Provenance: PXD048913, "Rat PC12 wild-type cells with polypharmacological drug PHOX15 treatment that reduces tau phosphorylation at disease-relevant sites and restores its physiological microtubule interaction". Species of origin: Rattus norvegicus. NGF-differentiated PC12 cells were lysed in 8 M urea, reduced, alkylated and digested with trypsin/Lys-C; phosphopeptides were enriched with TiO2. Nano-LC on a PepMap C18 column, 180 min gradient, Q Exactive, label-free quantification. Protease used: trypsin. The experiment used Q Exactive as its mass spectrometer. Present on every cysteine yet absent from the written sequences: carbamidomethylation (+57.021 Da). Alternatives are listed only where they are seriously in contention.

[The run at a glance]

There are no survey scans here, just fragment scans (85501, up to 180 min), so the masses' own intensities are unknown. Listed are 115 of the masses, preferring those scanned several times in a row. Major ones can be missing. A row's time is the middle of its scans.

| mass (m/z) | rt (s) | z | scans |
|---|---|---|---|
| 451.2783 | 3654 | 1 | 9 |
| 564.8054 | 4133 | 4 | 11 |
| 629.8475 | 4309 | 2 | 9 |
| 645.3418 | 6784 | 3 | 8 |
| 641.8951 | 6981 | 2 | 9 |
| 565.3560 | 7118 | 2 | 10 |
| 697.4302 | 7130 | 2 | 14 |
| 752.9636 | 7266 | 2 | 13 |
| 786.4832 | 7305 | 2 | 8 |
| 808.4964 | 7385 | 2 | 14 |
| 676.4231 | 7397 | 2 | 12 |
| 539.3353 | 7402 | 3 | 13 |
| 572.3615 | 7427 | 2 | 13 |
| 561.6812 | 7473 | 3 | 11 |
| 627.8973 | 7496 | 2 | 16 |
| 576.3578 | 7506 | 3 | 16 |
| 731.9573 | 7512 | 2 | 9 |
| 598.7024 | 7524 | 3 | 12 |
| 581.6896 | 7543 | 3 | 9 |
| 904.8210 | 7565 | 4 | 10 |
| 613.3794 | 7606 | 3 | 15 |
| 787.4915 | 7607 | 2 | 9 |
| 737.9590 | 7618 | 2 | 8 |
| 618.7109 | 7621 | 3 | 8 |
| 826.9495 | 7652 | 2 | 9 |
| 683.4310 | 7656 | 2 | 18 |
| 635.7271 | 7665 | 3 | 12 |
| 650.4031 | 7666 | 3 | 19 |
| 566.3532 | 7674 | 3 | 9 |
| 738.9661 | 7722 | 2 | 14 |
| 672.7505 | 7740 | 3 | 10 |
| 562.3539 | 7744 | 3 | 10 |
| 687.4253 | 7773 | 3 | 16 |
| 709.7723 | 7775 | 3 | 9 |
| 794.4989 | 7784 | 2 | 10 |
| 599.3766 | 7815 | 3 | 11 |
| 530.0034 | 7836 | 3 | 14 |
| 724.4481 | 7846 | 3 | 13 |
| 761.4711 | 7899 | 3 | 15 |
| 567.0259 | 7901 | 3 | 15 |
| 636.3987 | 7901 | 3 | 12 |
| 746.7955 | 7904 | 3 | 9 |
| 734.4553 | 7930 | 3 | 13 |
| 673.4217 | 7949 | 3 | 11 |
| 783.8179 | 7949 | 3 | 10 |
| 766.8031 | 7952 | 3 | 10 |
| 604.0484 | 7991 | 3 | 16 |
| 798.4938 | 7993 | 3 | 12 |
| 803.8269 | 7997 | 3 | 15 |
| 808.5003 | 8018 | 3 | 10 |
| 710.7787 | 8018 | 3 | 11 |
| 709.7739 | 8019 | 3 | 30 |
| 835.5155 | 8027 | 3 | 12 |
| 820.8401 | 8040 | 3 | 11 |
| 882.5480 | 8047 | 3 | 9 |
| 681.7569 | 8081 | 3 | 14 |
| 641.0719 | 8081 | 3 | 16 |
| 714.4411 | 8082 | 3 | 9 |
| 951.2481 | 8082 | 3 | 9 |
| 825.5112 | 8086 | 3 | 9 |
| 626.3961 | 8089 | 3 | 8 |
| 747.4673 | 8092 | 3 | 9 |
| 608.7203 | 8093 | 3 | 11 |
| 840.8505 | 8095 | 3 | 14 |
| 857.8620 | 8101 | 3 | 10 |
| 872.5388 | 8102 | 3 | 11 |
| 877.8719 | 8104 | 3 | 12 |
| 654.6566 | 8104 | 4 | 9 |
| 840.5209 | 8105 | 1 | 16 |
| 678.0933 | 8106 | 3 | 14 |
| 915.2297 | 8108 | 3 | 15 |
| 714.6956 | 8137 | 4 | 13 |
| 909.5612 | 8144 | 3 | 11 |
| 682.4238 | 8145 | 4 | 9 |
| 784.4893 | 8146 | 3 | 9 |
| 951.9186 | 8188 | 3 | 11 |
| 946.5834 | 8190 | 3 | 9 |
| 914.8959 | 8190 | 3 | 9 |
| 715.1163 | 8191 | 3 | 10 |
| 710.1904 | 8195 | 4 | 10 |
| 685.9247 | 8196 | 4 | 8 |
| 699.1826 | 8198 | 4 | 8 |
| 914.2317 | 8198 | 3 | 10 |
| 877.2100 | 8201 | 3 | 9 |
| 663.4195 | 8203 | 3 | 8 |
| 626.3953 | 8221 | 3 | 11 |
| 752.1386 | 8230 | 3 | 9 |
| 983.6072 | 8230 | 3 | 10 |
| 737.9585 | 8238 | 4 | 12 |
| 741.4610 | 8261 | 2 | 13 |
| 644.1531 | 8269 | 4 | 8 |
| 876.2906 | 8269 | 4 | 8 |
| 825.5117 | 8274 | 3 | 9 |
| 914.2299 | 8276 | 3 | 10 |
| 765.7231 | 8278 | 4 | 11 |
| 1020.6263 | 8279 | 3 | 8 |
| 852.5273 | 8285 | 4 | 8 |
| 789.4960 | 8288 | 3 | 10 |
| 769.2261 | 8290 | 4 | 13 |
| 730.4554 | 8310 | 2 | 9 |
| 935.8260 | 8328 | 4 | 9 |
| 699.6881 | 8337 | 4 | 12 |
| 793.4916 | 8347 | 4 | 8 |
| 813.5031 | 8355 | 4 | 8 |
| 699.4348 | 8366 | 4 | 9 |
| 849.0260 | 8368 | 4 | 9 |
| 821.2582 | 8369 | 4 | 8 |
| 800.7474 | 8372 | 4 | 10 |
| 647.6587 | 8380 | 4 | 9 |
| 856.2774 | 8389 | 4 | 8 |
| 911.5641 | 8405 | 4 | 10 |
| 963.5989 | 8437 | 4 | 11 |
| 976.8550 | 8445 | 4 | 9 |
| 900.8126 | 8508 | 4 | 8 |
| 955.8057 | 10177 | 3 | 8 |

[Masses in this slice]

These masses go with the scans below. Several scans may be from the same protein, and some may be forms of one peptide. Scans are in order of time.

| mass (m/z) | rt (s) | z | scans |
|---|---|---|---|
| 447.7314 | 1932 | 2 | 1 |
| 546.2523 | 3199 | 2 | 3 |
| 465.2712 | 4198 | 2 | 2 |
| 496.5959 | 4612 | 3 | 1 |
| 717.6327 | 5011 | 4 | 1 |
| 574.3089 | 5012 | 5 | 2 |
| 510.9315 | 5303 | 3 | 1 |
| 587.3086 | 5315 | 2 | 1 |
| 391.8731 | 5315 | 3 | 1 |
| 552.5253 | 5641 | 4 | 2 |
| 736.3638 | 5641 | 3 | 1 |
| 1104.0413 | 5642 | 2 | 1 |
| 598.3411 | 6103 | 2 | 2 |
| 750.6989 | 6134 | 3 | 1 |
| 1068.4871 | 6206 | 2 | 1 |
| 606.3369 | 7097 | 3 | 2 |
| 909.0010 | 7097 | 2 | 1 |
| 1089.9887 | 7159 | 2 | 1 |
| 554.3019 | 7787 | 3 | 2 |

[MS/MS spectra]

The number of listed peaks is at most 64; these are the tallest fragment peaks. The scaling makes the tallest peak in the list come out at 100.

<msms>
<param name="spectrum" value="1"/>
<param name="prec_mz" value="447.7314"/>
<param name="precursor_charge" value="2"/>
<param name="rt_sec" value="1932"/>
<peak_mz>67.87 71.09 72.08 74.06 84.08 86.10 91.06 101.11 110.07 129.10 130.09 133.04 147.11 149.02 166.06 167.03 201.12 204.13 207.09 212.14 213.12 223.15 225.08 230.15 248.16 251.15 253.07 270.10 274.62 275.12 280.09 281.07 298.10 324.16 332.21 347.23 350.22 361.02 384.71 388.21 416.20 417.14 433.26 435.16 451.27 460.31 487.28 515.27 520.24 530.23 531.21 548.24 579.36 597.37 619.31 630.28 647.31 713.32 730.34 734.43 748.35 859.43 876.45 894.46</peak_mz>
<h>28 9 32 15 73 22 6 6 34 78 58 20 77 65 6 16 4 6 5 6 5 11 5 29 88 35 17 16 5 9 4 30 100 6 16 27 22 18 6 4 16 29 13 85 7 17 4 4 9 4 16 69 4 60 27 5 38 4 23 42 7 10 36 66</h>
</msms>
First choice: CHHLVTK
Chance of being right: 90%
Other possibilities: none
Source protein: Tyrosine 3-monooxygenase (Th, P04177)
Fragment annotation: {"V immonium": 72.08, "T immonium": 74.06, "K-NH3 immonium": 84.08, "L/I immonium": 86.10, "K immonium": 101.11, "H immonium": 110.07, "y1-H2O": 129.10, "y1-NH3": 130.09, "a1": 133.04, "y1": 147.11, "int. VT": 201.12, "int. HL-CO": 223.15, "y2-H2O": 230.15, "y2": 248.16, "int. HL": 251.15, "a2": 270.10, "b4 2+": 274.62, "int. HH": 275.12, "b2-H2O": 280.09, "b2": 298.10, "b5 2+": 324.16, "y3": 347.23, "int. HLV": 350.22, "int. HHL": 388.21, "b3-H2O": 417.14, "b3": 435.16, "int. HLVT": 451.27, "y4": 460.31, "int. HHLV": 487.28, "a4": 520.24, "b4-H2O": 530.23, "b4": 548.24, "y5-H2O": 579.36, "y5": 597.37, "a5": 619.31, "b5": 647.31, "b6-H2O": 730.34, "y6": 734.43, "b6": 748.35, "precursor": 894.46}

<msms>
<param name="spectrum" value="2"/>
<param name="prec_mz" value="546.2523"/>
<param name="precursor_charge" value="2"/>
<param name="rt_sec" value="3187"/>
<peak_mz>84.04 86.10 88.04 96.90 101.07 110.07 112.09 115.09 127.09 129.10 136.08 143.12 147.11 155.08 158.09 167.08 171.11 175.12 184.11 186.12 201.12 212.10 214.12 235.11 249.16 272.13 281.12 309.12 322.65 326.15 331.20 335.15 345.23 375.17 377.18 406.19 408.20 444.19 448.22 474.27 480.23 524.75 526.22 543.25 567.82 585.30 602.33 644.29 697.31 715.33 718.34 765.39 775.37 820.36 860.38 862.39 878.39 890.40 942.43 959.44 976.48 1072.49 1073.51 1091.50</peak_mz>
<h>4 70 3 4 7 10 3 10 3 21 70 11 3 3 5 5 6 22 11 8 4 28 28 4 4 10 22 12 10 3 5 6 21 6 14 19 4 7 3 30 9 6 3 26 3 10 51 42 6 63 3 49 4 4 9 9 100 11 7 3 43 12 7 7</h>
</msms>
First choice: (carb)-GLYATHACR
Chance of being right: 85%
Other possibilities: none
Source protein: Tyrosine 3-monooxygenase (Th, P04177)
Fragment annotation: {"L/I immonium": 86.10, "H immonium": 110.07, "R-NH3 immonium": 112.09, "Y immonium": 136.08, "y1-NH3": 158.09, "y1": 175.12, "a2": 186.12, "b2": 214.12, "int. YA": 235.11, "y4 2+": 272.13, "y5 2+": 322.65, "y2": 335.15, "b3": 377.18, "y3": 406.19, "b4": 448.22, "y4-NH3": 526.22, "y4": 543.25, "y5": 644.29, "y6-H2O": 697.31, "y6": 715.33, "y7-H2O": 860.38, "y7": 878.39, "precursor": 1091.50}

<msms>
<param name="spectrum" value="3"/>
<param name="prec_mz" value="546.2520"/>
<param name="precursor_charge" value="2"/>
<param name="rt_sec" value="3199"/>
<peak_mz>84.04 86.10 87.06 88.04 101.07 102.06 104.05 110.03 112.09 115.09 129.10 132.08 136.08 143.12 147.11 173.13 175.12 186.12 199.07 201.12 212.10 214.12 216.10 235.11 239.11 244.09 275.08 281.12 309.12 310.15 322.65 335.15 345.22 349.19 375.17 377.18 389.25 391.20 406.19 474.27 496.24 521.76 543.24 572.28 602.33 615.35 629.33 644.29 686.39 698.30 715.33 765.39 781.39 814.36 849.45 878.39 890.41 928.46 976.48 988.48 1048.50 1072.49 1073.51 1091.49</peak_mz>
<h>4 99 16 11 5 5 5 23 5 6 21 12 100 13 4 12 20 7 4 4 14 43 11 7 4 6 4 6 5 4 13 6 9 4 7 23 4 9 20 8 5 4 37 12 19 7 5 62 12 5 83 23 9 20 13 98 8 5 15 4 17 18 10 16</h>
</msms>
Same precursor as scan 2 and at about the same time. Shared peaks include that scan's y1, y2, y3, y4, y5, y5 2+, y6 and y7.
First choice: (carb)-GLYATHACR
Chance of being right: 85%
Other possibilities: none
Source protein: Tyrosine 3-monooxygenase (Th, P04177)
Fragment annotation: {"L/I immonium": 86.10, "R-NH3 immonium": 112.09, "Y immonium": 136.08, "y1": 175.12, "a2": 186.12, "b2": 214.12, "int. YA": 235.11, "int. TH": 239.11, "int. ATH": 310.15, "y5 2+": 322.65, "y2": 335.15, "a3": 349.19, "b3": 377.18, "y3": 406.19, "y8 2+": 496.24, "y4": 543.24, "y5": 644.29, "y6-NH3": 698.30, "y6": 715.33, "y7": 878.39}

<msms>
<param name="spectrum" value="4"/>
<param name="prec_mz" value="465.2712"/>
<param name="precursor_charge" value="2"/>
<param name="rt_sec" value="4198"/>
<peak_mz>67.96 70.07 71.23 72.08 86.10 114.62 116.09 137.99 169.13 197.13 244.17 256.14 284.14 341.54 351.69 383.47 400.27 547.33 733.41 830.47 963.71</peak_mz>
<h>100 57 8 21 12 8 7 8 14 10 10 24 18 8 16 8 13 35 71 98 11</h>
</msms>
First choice: VPWFPRK
Chance of being right: 99%
Other possibilities: none
Source protein: Tyrosine 3-monooxygenase (Th, P04177) (or a close relative)
Fragment annotation: {"P immonium": 70.07, "V immonium": 72.08, "a2": 169.13, "b2": 197.13, "int. PW-CO": 256.14, "int. PW": 284.14, "y3": 400.27, "y4": 547.33, "y5": 733.41, "y6": 830.47}

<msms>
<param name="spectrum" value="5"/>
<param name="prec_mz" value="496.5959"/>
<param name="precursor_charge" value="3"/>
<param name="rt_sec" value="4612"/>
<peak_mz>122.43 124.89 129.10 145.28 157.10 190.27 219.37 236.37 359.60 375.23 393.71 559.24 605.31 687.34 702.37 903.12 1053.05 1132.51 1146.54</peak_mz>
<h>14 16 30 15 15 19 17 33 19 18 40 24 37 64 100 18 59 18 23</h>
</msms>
First choice: SAREDKVPWFPR
Chance of being right: 90%
Other possibilities: none
Source protein: Tyrosine 3-monooxygenase (Th, P04177)
Fragment annotation: {"b7 2+": 393.71, "b5": 559.24, "y4": 605.31, "b6": 687.34, "y5": 702.37}

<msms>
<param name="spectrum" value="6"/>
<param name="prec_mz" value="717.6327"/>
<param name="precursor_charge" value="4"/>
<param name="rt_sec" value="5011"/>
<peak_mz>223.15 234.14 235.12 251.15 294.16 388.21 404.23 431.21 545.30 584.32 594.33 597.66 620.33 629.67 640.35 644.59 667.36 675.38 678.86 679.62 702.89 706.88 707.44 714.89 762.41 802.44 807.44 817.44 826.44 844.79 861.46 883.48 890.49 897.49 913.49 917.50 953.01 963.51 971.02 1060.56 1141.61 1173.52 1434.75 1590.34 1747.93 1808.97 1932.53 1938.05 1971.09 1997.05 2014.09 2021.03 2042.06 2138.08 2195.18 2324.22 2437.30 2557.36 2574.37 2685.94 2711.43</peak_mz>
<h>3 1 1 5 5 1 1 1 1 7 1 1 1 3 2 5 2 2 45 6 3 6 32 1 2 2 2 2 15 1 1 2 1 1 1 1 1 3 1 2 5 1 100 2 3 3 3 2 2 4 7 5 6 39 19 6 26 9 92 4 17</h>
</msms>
First choice: (carb)-IHHLETRPAQRPLAGSPHLEYFVR
Chance of being right: 35%
Other possibilities: none
Source protein: Tyrosine 3-monooxygenase (Th, P04177), if the peptide is right
Fragment annotation: {"int. HL-CO": 223.15, "int. PH": 235.12, "int. HL": 251.15, "b2": 294.16, "int. HHL": 388.21, "y3-NH3": 404.23, "b3": 431.21, "y4": 584.32, "y6": 826.44, "b17 2+": 953.01, "y7": 963.51, "y8": 1060.56, "y17": 1938.05, "a18": 2014.09, "b18": 2042.06, "y19": 2195.18, "y20": 2324.22, "y21": 2437.30, "y22-NH3": 2557.36, "y22": 2574.37, "y23": 2711.43}

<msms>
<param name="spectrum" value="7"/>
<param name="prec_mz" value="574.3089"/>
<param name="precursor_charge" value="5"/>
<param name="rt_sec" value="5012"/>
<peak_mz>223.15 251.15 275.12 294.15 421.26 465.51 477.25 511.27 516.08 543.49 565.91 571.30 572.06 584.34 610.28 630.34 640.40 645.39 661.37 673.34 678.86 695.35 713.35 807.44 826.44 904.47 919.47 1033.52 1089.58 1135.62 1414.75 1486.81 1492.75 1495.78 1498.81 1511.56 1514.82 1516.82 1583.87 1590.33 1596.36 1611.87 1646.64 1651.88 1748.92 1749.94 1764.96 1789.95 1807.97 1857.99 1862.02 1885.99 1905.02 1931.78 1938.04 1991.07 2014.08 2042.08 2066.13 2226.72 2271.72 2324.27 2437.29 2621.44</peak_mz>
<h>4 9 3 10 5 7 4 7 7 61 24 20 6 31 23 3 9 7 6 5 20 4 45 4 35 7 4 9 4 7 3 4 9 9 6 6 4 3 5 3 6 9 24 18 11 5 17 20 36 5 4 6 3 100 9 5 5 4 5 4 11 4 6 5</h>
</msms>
First choice: (carb)-IHHLETRPAQRPLAGSPHLEYFVR
Chance of being right: 35%
Other possibilities: none
Source protein: Tyrosine 3-monooxygenase (Th, P04177), if the peptide is right
Fragment annotation: {"b2": 294.15, "y3": 421.26, "int. PHLE": 477.25, "b5": 673.34, "y5-H2O": 695.35, "y5": 713.35, "y6": 826.44, "y23 3+": 904.47, "y19-NH3 2+": 1089.58, "b16-H2O": 1789.95, "b16": 1807.97, "b17": 1905.02, "y17": 1938.04, "a18": 2014.08, "b18": 2042.08, "y20": 2324.27, "y21": 2437.29}

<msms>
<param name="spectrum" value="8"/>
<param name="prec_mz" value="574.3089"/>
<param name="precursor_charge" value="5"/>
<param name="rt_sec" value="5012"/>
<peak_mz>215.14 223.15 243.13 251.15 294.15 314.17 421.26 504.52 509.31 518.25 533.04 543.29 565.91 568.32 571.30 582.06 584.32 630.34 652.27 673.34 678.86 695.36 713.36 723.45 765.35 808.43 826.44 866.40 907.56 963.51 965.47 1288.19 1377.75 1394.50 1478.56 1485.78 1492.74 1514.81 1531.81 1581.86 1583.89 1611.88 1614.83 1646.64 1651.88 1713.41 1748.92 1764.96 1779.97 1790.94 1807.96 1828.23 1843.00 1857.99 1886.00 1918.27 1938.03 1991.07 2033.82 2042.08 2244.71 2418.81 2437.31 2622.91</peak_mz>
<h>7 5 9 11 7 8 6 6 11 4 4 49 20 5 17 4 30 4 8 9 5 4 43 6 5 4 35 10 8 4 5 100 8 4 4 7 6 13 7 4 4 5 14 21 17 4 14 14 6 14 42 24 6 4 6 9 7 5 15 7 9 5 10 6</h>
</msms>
First choice: (carb)-IHHLETRPAQRPLAGSPHLEYFVR
Chance of being right: 35%
Other possibilities: none
Source protein: Tyrosine 3-monooxygenase (Th, P04177), if the peptide is right
Fragment annotation: {"b2": 294.15, "y3": 421.26, "y4": 584.32, "b5": 673.34, "y5": 713.36, "y6-H2O": 808.43, "y6": 826.44, "y7": 963.51, "y13": 1485.78, "a16": 1779.97, "b16-NH3": 1790.94, "b16": 1807.96, "y17": 1938.03, "b18": 2042.08, "y21": 2437.31}

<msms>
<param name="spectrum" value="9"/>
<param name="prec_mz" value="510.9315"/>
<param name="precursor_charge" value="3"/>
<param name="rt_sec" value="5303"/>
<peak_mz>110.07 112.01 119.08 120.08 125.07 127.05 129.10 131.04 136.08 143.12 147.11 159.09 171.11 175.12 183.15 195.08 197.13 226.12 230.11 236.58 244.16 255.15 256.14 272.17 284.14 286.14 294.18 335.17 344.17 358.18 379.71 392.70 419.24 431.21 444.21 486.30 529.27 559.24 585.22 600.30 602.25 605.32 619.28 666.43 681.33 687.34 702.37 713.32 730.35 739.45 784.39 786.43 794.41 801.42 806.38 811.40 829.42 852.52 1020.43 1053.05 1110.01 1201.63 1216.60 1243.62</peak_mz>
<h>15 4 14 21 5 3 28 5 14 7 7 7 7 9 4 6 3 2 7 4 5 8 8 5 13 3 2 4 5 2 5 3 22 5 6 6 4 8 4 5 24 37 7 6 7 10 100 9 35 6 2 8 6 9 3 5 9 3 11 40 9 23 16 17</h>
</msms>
Against scan 5, the neutral mass is about 43.01 Da heavier. The peaks in common include scan 5's y4 and y5. Shifted by that mass: scan 5's b5 to 602.25, b6 to 730.35.
First choice: (carb)-SAREDKVPWFPR
Chance of being right: 85%
Other possibilities: none
Source protein: Tyrosine 3-monooxygenase (Th, P04177)
Fragment annotation: {"F immonium": 120.08, "b1": 131.04, "W immonium": 159.09, "y1": 175.12, "int. VP": 197.13, "y2-NH3": 255.15, "int. PW-CO": 256.14, "y2": 272.17, "int. PW": 284.14, "b3": 358.18, "y3": 419.24, "int. PWF": 431.21, "int. REDK": 529.27, "b5-NH3": 585.22, "b5": 602.25, "y4": 605.32, "y5": 702.37, "b6-NH3": 713.32, "b6": 730.35, "a7": 801.42, "b7-H2O": 811.40, "b7": 829.42}

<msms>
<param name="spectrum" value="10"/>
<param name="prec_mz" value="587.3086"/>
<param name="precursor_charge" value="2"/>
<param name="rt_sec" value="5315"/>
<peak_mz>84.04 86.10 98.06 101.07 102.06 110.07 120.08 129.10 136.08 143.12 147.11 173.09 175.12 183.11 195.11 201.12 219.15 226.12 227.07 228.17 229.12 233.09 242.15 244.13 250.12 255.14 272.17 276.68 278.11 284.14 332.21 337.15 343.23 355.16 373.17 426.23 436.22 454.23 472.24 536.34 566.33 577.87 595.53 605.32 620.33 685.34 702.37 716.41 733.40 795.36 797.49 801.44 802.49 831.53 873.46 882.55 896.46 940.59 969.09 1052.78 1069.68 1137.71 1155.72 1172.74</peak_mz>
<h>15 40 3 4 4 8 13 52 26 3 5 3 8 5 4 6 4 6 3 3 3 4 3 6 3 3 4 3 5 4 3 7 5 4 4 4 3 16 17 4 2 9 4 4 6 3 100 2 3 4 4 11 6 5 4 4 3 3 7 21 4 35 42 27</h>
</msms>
Compared with scan 5, this peptide measures about 314.16 Da lighter. Recurring here: scan 5's y4 and y5. Moved by the same mass: that scan's b6 to 373.17 (b3 here).
First choice: EDKVPWFPR
Chance of being right: 98%
Other possibilities: none
Source protein: Tyrosine 3-monooxygenase (Th, P04177)
Fragment annotation: {"E-H2O immonium": 84.04, "a1": 102.06, "F immonium": 120.08, "y1": 175.12, "b2-H2O": 227.07, "y2-NH3": 255.14, "y2": 272.17, "b3-H2O": 355.16, "b3": 373.17, "b4-H2O": 454.23, "b4": 472.24, "y4": 605.32, "y5-NH3": 685.34, "y5": 702.37, "y6": 801.44}

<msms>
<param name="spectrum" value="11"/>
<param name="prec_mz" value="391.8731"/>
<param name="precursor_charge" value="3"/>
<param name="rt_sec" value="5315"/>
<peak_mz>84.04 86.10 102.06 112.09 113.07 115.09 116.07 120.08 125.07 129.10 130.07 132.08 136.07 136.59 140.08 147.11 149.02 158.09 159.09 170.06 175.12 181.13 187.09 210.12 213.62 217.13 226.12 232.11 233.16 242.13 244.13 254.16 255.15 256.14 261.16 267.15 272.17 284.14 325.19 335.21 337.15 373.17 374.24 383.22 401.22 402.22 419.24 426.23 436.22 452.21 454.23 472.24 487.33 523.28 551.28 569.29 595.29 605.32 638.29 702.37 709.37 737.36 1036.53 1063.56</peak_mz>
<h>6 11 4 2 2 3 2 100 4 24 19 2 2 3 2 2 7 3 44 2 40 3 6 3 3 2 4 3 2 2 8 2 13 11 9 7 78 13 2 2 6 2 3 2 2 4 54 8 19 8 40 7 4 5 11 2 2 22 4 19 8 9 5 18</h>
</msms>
Same neutral mass as scan 10, at another charge and at about the same time. The peaks in common include scan 10's b3, b4, y1, y2, y4 and y5.
First choice: EDKVPWFPR
Chance of being right: 99%
Other possibilities: none
Source protein: Tyrosine 3-monooxygenase (Th, P04177)
Fragment annotation: {"E-H2O immonium": 84.04, "a1": 102.06, "R-NH3 immonium": 112.09, "F immonium": 120.08, "y2 2+": 136.59, "y1-NH3": 158.09, "W immonium": 159.09, "y1": 175.12, "b3 2+": 187.09, "y3 2+": 210.12, "int. DK": 244.13, "y2-H2O": 254.16, "y2-NH3": 255.15, "int. PW-CO": 256.14, "y2": 272.17, "int. PW": 284.14, "b3": 373.17, "y6 2+": 401.22, "y3-NH3": 402.22, "y3": 419.24, "b4-H2O": 454.23, "b4": 472.24, "b5-H2O": 551.28, "b5": 569.29, "y4": 605.32, "y5": 702.37, "b6-H2O": 737.36}

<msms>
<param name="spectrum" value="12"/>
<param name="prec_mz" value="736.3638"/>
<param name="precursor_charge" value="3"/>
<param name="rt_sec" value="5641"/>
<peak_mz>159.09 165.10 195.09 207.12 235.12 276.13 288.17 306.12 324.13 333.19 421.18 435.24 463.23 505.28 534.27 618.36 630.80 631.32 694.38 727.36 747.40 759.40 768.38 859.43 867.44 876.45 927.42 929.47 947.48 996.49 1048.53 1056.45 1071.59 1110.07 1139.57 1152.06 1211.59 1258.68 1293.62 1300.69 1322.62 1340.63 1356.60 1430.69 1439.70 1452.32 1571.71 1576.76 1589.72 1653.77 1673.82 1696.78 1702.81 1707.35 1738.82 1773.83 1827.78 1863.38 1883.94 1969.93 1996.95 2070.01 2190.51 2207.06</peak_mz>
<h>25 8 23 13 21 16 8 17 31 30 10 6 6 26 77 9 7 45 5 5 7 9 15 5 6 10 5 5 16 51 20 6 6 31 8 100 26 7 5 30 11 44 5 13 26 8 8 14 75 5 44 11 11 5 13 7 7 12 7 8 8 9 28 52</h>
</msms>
First choice: HGEPIPHVEYTAEEIATWK
Chance of being right: 99%
Other possibilities: none
Source protein: Tyrosine 3-monooxygenase (Th, P04177)
Fragment annotation: {"W immonium": 159.09, "b2": 195.09, "int. PH-CO": 207.12, "int. PH": 235.12, "b3-H2O": 306.12, "b3": 324.13, "y2": 333.19, "b4": 421.18, "int. PHVE": 463.23, "y4": 505.28, "b5": 534.27, "y5": 618.36, "b11 2+": 630.80, "b6": 631.32, "y6": 747.40, "b7": 768.38, "b8": 867.44, "y7": 876.45, "y8-H2O": 929.47, "y8": 947.48, "b9": 996.49, "y9": 1048.53, "y10": 1211.59, "y11-H2O": 1322.62, "y11": 1340.63, "y12": 1439.70, "b14-H2O": 1571.71, "y13": 1576.76, "b14": 1589.72, "y14": 1673.82, "b15": 1702.81, "b16": 1773.83, "y16": 1883.94, "y18": 2070.01}

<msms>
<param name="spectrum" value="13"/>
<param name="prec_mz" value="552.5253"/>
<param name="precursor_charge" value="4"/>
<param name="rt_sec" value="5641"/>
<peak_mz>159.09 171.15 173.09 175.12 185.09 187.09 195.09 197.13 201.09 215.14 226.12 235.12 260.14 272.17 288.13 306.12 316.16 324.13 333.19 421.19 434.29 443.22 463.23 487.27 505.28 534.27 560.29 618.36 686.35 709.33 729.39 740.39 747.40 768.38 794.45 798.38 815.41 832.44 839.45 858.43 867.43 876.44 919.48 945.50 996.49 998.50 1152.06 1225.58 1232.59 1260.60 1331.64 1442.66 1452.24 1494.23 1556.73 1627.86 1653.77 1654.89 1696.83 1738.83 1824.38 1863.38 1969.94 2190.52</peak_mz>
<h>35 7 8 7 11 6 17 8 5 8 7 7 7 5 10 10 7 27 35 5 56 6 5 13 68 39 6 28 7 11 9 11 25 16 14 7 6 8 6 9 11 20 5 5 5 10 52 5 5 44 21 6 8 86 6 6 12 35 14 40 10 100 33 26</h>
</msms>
Same neutral mass as scan 12, in a different charge state and at about the same time. Shared peaks include that scan's b5, b7, b9, y2, y4, y5, y6 and y7.
First choice: HGEPIPHVEYTAEEIATWK
Chance of being right: 99%
Other possibilities: none
Source protein: Tyrosine 3-monooxygenase (Th, P04177)
Fragment annotation: {"W immonium": 159.09, "int. TA": 173.09, "b2": 195.09, "int. AE": 201.09, "int. PH": 235.12, "int. TW-CO": 260.14, "int. TW": 288.13, "b3-H2O": 306.12, "b6 2+": 316.16, "b3": 324.13, "y2": 333.19, "b4": 421.19, "int. PHVE": 463.23, "y4-H2O": 487.27, "y4": 505.28, "b5": 534.27, "y5": 618.36, "y6-H2O": 729.39, "a7": 740.39, "y6": 747.40, "b7": 768.38, "y7-H2O": 858.43, "y7": 876.44, "b9": 996.49, "b11": 1260.60, "b12": 1331.64, "b13-H2O": 1442.66}

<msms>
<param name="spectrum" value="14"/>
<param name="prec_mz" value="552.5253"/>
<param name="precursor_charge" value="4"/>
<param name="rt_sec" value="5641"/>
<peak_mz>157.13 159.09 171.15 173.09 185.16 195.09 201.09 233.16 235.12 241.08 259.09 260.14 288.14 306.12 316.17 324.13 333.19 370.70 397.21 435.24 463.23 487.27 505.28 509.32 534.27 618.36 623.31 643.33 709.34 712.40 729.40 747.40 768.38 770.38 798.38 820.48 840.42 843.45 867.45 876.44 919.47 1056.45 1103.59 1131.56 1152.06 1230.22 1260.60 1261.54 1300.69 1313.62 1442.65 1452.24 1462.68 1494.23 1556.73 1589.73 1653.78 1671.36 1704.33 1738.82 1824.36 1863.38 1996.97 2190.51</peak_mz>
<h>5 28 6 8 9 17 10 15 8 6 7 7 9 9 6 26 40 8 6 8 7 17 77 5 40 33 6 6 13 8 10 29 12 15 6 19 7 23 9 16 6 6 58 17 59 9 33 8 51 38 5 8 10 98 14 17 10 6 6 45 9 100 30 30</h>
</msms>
The same precursor as scan 13 and at about the same time. Recurring here: scan 13's b6 2+, b7, b11, y2, y4, y5, y6 and y7.
First choice: HGEPIPHVEYTAEEIATWK
Chance of being right: 99%
Other possibilities: none
Source protein: Tyrosine 3-monooxygenase (Th, P04177)
Fragment annotation: {"W immonium": 159.09, "b2": 195.09, "b3-H2O": 306.12, "b6 2+": 316.17, "b3": 324.13, "y2": 333.19, "int. GEPI": 397.21, "int. PHVE": 463.23, "y4-H2O": 487.27, "y4": 505.28, "b5": 534.27, "y5": 618.36, "y6-H2O": 729.40, "y6": 747.40, "b7": 768.38, "b8": 867.45, "y7": 876.44, "b11": 1260.60, "b12-H2O": 1313.62, "b14": 1589.73}

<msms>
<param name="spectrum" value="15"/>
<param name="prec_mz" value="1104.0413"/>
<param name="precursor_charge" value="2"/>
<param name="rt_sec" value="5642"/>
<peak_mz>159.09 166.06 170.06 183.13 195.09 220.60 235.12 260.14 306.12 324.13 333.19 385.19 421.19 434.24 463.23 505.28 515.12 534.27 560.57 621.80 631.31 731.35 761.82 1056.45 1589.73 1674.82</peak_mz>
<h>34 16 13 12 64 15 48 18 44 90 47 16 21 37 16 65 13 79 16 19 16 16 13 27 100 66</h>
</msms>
Same neutral mass as scan 12, in a different charge state and at about the same time. Recurring here: that scan's b2, b3, b4, b5, b6, b14, y2 and y4.
First choice: HGEPIPHVEYTAEEIATWK
Chance of being right: 99%
Other possibilities: none
Source protein: Tyrosine 3-monooxygenase (Th, P04177)
Fragment annotation: {"W immonium": 159.09, "b2": 195.09, "int. PH": 235.12, "b3-H2O": 306.12, "b3": 324.13, "y2": 333.19, "b4": 421.19, "y3": 434.24, "int. PHVE": 463.23, "y4": 505.28, "b5": 534.27, "b11-H2O 2+": 621.80, "b6": 631.31, "b14": 1589.73}

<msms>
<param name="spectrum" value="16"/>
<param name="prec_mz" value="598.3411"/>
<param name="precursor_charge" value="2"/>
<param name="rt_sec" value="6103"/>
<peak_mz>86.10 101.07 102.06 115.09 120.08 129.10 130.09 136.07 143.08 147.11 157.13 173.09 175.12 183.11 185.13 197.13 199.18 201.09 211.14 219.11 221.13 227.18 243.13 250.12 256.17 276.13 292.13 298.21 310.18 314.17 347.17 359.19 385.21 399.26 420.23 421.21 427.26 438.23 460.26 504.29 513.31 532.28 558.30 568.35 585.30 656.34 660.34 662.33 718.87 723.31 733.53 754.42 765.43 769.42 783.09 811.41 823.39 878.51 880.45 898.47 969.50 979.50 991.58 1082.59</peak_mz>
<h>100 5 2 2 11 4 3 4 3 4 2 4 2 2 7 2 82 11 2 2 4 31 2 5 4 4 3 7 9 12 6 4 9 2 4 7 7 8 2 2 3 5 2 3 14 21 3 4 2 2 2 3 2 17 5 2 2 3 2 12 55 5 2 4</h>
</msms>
First choice: LIAEIAFQYK
Chance of being right: 99%
Other possibilities: none
Source protein: Tyrosine 3-monooxygenase (Th, P04177)
Fragment annotation: {"L/I immonium": 86.10, "Q immonium": 101.07, "E immonium": 102.06, "F immonium": 120.08, "y1-H2O": 129.10, "y1-NH3": 130.09, "Y immonium": 136.07, "y1": 147.11, "int. IA-CO": 157.13, "int. AE-CO": 173.09, "int. IA": 185.13, "a2": 199.18, "int. AE": 201.09, "int. AF": 219.11, "b2": 227.18, "int. EI": 243.13, "int. FQ": 276.13, "int. QY": 292.13, "b3": 298.21, "y2": 310.18, "int. IAE": 314.17, "int. AFQ": 347.17, "int. AEIA": 385.21, "a4": 399.26, "y3-H2O": 420.23, "y3-NH3": 421.21, "b4": 427.26, "y3": 438.23, "int. IAFQ": 460.26, "y4": 585.30, "y5": 656.34, "y6": 769.42, "y7-H2O": 880.45, "y7": 898.47, "y8": 969.50, "y9": 1082.59}

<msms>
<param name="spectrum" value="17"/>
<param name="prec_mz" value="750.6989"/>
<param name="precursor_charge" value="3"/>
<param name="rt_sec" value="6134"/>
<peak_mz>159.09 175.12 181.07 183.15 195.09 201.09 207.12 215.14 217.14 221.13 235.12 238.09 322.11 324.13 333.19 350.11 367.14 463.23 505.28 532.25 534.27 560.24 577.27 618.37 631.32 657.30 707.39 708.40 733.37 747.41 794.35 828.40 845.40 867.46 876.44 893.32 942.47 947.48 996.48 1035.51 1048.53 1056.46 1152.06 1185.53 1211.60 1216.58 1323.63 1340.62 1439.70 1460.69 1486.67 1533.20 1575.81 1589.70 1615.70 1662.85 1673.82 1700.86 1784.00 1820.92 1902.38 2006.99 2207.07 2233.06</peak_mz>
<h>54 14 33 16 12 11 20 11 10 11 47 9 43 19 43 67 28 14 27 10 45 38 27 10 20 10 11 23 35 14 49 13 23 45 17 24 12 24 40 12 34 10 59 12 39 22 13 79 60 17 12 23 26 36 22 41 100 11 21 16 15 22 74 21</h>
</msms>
Against scan 13, the neutral mass is about 43.00 Da heavier. The peaks in common include scan 13's y2, y4, y5, y6 and y7. Shifted by that mass: scan 13's b2 to 238.09, b3 to 367.14, b5 to 577.27.
First choice: (carb)-HGEPIPHVEYTAEEIATWK
Chance of being right: 85%
Other possibilities: none
Source protein: Tyrosine 3-monooxygenase (Th, P04177)
Fragment annotation: {"W immonium": 159.09, "b1": 181.07, "b2": 238.09, "y2": 333.19, "b3": 367.14, "int. PHVE": 463.23, "y4": 505.28, "b5": 577.27, "y5": 618.37, "y6": 747.41, "y14-H2O 2+": 828.40, "y7": 876.44, "y16 2+": 942.47, "y8": 947.48, "y18 2+": 1035.51, "y9": 1048.53, "y10": 1211.60, "y11": 1340.62, "y12": 1439.70, "y14": 1673.82}

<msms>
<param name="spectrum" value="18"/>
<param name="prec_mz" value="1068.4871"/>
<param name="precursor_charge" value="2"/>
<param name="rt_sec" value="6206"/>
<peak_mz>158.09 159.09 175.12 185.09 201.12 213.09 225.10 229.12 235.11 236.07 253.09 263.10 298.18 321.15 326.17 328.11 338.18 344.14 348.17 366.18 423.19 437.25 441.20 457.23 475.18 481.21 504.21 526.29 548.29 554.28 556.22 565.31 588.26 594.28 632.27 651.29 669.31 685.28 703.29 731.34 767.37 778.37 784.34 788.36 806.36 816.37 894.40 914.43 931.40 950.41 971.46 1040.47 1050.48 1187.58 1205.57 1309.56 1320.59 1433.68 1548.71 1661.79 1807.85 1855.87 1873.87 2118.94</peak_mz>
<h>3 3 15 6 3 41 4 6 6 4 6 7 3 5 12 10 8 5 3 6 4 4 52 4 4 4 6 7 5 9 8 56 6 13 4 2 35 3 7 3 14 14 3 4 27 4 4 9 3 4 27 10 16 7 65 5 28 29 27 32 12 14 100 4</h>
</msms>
First choice: FDPDLDLDHPGFSDQVYR
Chance of being right: 98%
Other possibilities: none
Source protein: Tyrosine 3-monooxygenase (Th, P04177)
Fragment annotation: {"y1-NH3": 158.09, "y1": 175.12, "int. DP-CO": 185.09, "int. DL-CO": 201.12, "int. DP": 213.09, "int. DH-CO": 225.10, "int. DL": 229.12, "a2": 235.11, "int. DH": 253.09, "b2": 263.10, "y2-NH3": 321.15, "int. PDL": 326.17, "int. DPD": 328.11, "y2": 338.18, "int. DLD": 344.14, "int. LDH": 366.18, "y3": 437.25, "int. DPDL": 441.20, "b4": 475.18, "int. DLDH": 481.21, "int. PGFSD": 504.21, "y4-NH3": 548.29, "int. PDLDL": 554.28, "y4": 565.31, "b5": 588.26, "y10-H2O 2+": 594.28, "int. PGFSDQ": 632.27, "int. PDLDLD": 669.31, "b6-H2O": 685.28, "b6": 703.29, "y6": 767.37, "b7": 816.37, "y7": 914.43, "b8": 931.40, "y8": 971.46, "y10": 1205.57, "y11": 1320.59, "y12": 1433.68, "y13": 1548.71, "y14": 1661.79, "y16-H2O": 1855.87, "y16": 1873.87}

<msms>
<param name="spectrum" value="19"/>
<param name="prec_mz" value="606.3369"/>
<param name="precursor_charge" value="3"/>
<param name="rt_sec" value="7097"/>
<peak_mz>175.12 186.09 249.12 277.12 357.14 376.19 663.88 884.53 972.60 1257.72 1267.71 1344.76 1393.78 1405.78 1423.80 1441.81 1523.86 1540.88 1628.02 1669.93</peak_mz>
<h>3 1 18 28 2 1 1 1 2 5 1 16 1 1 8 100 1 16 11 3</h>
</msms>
First choice: FEVPSGDLAALLSSVRR
Chance of being right: 90%
Other possibilities: none
Source protein: Tyrosine 3-monooxygenase (Th, P04177)
Fragment annotation: {"y1": 175.12, "a2": 249.12, "b2": 277.12, "int. PSGD": 357.14, "b3": 376.19, "y13-H2O 2+": 663.88, "y8-NH3": 884.53, "y9": 972.60, "y12": 1257.72, "y13": 1344.76, "y14-H2O": 1423.80, "y14": 1441.81, "y15-NH3": 1523.86, "y15": 1540.88, "y16": 1669.93}

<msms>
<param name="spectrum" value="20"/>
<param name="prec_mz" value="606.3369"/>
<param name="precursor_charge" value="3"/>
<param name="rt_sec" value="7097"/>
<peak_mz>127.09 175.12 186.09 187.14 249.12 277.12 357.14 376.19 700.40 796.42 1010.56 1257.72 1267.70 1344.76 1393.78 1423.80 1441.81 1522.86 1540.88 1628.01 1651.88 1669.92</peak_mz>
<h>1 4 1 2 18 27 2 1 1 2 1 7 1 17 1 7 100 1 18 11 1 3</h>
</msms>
The same precursor as scan 19 and at about the same time. Shared peaks include that scan's b2, b3, y1, y12, y13, y14, y15 and y16.
First choice: FEVPSGDLAALLSSVRR
Chance of being right: 90%
Other possibilities: none
Source protein: Tyrosine 3-monooxygenase (Th, P04177)
Fragment annotation: {"y1": 175.12, "a2": 249.12, "b2": 277.12, "int. PSGD": 357.14, "b3": 376.19, "y6-NH3": 700.40, "y12": 1257.72, "y13": 1344.76, "y14-H2O": 1423.80, "y14": 1441.81, "y15-H2O": 1522.86, "y15": 1540.88, "y16": 1669.92}

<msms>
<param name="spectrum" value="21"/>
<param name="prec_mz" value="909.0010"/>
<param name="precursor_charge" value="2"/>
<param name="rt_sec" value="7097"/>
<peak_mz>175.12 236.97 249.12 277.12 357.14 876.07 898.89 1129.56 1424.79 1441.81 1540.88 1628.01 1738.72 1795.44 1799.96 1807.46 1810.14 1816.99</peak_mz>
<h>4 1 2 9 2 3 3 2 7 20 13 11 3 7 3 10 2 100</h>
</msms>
The same neutral mass as scan 19, at another charge and at about the same time. Recurring here: scan 19's b2, y1, y14 and y15.
First choice: FEVPSGDLAALLSSVRR
Chance of being right: 60%
Other possibilities: none
Source protein: Tyrosine 3-monooxygenase (Th, P04177), if the peptide is right
Fragment annotation: {"y1": 175.12, "a2": 249.12, "b2": 277.12, "int. PSGD": 357.14, "y14-NH3": 1424.79, "y14": 1441.81, "y15": 1540.88, "precursor": 1816.99}

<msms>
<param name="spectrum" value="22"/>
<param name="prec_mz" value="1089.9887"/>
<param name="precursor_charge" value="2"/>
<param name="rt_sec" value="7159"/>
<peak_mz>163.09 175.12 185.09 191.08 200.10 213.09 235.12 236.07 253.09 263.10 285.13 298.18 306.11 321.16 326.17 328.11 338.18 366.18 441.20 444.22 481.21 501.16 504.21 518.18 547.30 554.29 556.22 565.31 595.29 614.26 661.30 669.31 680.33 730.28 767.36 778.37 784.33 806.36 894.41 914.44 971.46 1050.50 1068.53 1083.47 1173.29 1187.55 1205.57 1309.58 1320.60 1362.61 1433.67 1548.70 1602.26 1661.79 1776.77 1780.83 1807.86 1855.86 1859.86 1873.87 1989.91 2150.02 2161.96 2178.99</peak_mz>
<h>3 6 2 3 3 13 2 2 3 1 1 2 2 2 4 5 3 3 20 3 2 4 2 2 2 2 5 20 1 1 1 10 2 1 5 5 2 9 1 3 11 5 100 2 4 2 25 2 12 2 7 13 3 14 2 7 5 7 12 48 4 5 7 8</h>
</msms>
Against scan 18, the neutral mass is about 43.00 Da heavier. Recurring here: scan 18's y7, y8, y10, y11, y12, y13, y14 and y16. Shifted by that mass: that scan's b2 to 306.11, b4 to 518.18.
First choice: (carb)-FDPDLDLDHPGFSDQVYR
Chance of being right: 90%
Other possibilities: none
Source protein: Tyrosine 3-monooxygenase (Th, P04177)
Fragment annotation: {"a1": 163.09, "y1": 175.12, "int. DP-CO": 185.09, "b1": 191.08, "int. DP": 213.09, "int. HP": 235.12, "int. DH": 253.09, "b2": 306.11, "y2-NH3": 321.16, "int. PDL": 326.17, "int. DPD": 328.11, "y2": 338.18, "int. LDH": 366.18, "int. DPDL": 441.20, "int. DLDH": 481.21, "int. PGFSD": 504.21, "b4": 518.18, "y4-H2O": 547.30, "y4": 565.31, "int. PDLDLD": 669.31, "y5": 680.33, "y6": 767.36, "y7": 914.44, "y8": 971.46, "y9-H2O": 1050.50, "y9": 1068.53, "y10-H2O": 1187.55, "y10": 1205.57, "y11": 1320.60, "y12": 1433.67, "y13": 1548.70, "y14": 1661.79, "y16-H2O": 1855.86, "y16": 1873.87}

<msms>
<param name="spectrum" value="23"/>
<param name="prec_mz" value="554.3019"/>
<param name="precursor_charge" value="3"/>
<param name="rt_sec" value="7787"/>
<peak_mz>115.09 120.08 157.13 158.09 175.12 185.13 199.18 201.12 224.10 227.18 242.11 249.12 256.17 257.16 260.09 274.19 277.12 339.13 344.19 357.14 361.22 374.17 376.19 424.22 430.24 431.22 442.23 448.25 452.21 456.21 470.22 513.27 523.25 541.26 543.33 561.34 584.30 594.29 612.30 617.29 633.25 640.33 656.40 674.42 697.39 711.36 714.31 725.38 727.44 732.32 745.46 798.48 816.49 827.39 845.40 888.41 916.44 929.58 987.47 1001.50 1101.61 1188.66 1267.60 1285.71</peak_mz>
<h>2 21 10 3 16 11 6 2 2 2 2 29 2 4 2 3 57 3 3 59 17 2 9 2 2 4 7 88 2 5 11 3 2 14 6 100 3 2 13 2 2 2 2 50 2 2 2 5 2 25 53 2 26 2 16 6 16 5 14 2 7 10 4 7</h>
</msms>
Compared with scan 19, this peptide measures about 156.11 Da lighter. Recurring here: that scan's b2, b3 and y1. Moved by the same mass: that scan's y9 to 816.49 (y8 here), y13 to 1188.66 (y12 here), y14 to 1285.71 (y13 here).
First choice: FEVPSGDLAALLSSVR
Chance of being right: 99%
Other possibilities: none
Source protein: Tyrosine 3-monooxygenase (Th, P04177)
Fragment annotation: {"F immonium": 120.08, "int. LA-CO": 157.13, "y1-NH3": 158.09, "y1": 175.12, "int. LA": 185.13, "int. LL-CO": 199.18, "int. LS": 201.12, "int. PSG-H2O": 224.10, "int. LL": 227.18, "int. PSG": 242.11, "a2": 249.12, "int. LAA": 256.17, "y2-NH3": 257.16, "int. SGD": 260.09, "y2": 274.19, "b2": 277.12, "y3-NH3": 344.19, "int. PSGD": 357.14, "y3": 361.22, "b3": 376.19, "y4-H2O": 430.24, "y4-NH3": 431.22, "y4": 448.25, "int. PSGDL": 470.22, "int. PSGDLA": 541.26, "y5-H2O": 543.33, "y5": 561.34, "b6": 617.29, "y6-H2O": 656.40, "y6": 674.42, "b7-H2O": 714.31, "y7-H2O": 727.44, "b7": 732.32, "y7": 745.46, "y8-H2O": 798.48, "y8": 816.49, "b8-H2O": 827.39, "b8": 845.40, "b9": 916.44, "y9": 929.58, "b10": 987.47, "y12": 1188.66, "y13": 1285.71}

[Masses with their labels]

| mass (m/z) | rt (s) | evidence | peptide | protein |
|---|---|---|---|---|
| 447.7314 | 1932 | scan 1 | CHHLVTK | Th |
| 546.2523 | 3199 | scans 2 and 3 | (carb)-GLYATHACR | Th |
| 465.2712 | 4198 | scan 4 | VPWFPRK | Th (or a close relative) |
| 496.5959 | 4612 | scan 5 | SAREDKVPWFPR | Th |
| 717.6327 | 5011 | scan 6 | (carb)-IHHLETRPAQRPLAGSPHLEYFVR (only a guess) | Th, if the peptide is right |
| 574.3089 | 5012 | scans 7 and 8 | (carb)-IHHLETRPAQRPLAGSPHLEYFVR (only a guess) | Th, if the peptide is right |
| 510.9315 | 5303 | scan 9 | (carb)-SAREDKVPWFPR | Th |
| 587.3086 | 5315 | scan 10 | EDKVPWFPR | Th |
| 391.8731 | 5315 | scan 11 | EDKVPWFPR | Th |
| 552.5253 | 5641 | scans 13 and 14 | HGEPIPHVEYTAEEIATWK | Th |
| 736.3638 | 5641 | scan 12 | HGEPIPHVEYTAEEIATWK | Th |
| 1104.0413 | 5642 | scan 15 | HGEPIPHVEYTAEEIATWK | Th |
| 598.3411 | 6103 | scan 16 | LIAEIAFQYK | Th |
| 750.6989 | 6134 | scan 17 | (carb)-HGEPIPHVEYTAEEIATWK | Th |
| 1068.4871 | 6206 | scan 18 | FDPDLDLDHPGFSDQVYR | Th |
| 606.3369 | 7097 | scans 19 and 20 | FEVPSGDLAALLSSVRR | Th |
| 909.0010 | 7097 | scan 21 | FEVPSGDLAALLSSVRR (uncertain) | Th, if the peptide is right |
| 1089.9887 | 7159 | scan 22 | (carb)-FDPDLDLDHPGFSDQVYR | Th |
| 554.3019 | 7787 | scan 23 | FEVPSGDLAALLSSVR | Th |

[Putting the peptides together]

- Scans 1, 2, 3, 4, 5, 9, 10, 11, 12, 13, 14, 15, 16, 17, 18, 19, 20, 22 and 23: 10 peptides of Tyrosine 3-monooxygenase (Th, P04177). These scans cover residues 135-151, 158-170, 177-201, 206-234 and 242-250 of its 498 residues. 1 of the peptides could also come from a close relative. Scans 6, 7, 8 and 21 may belong here too.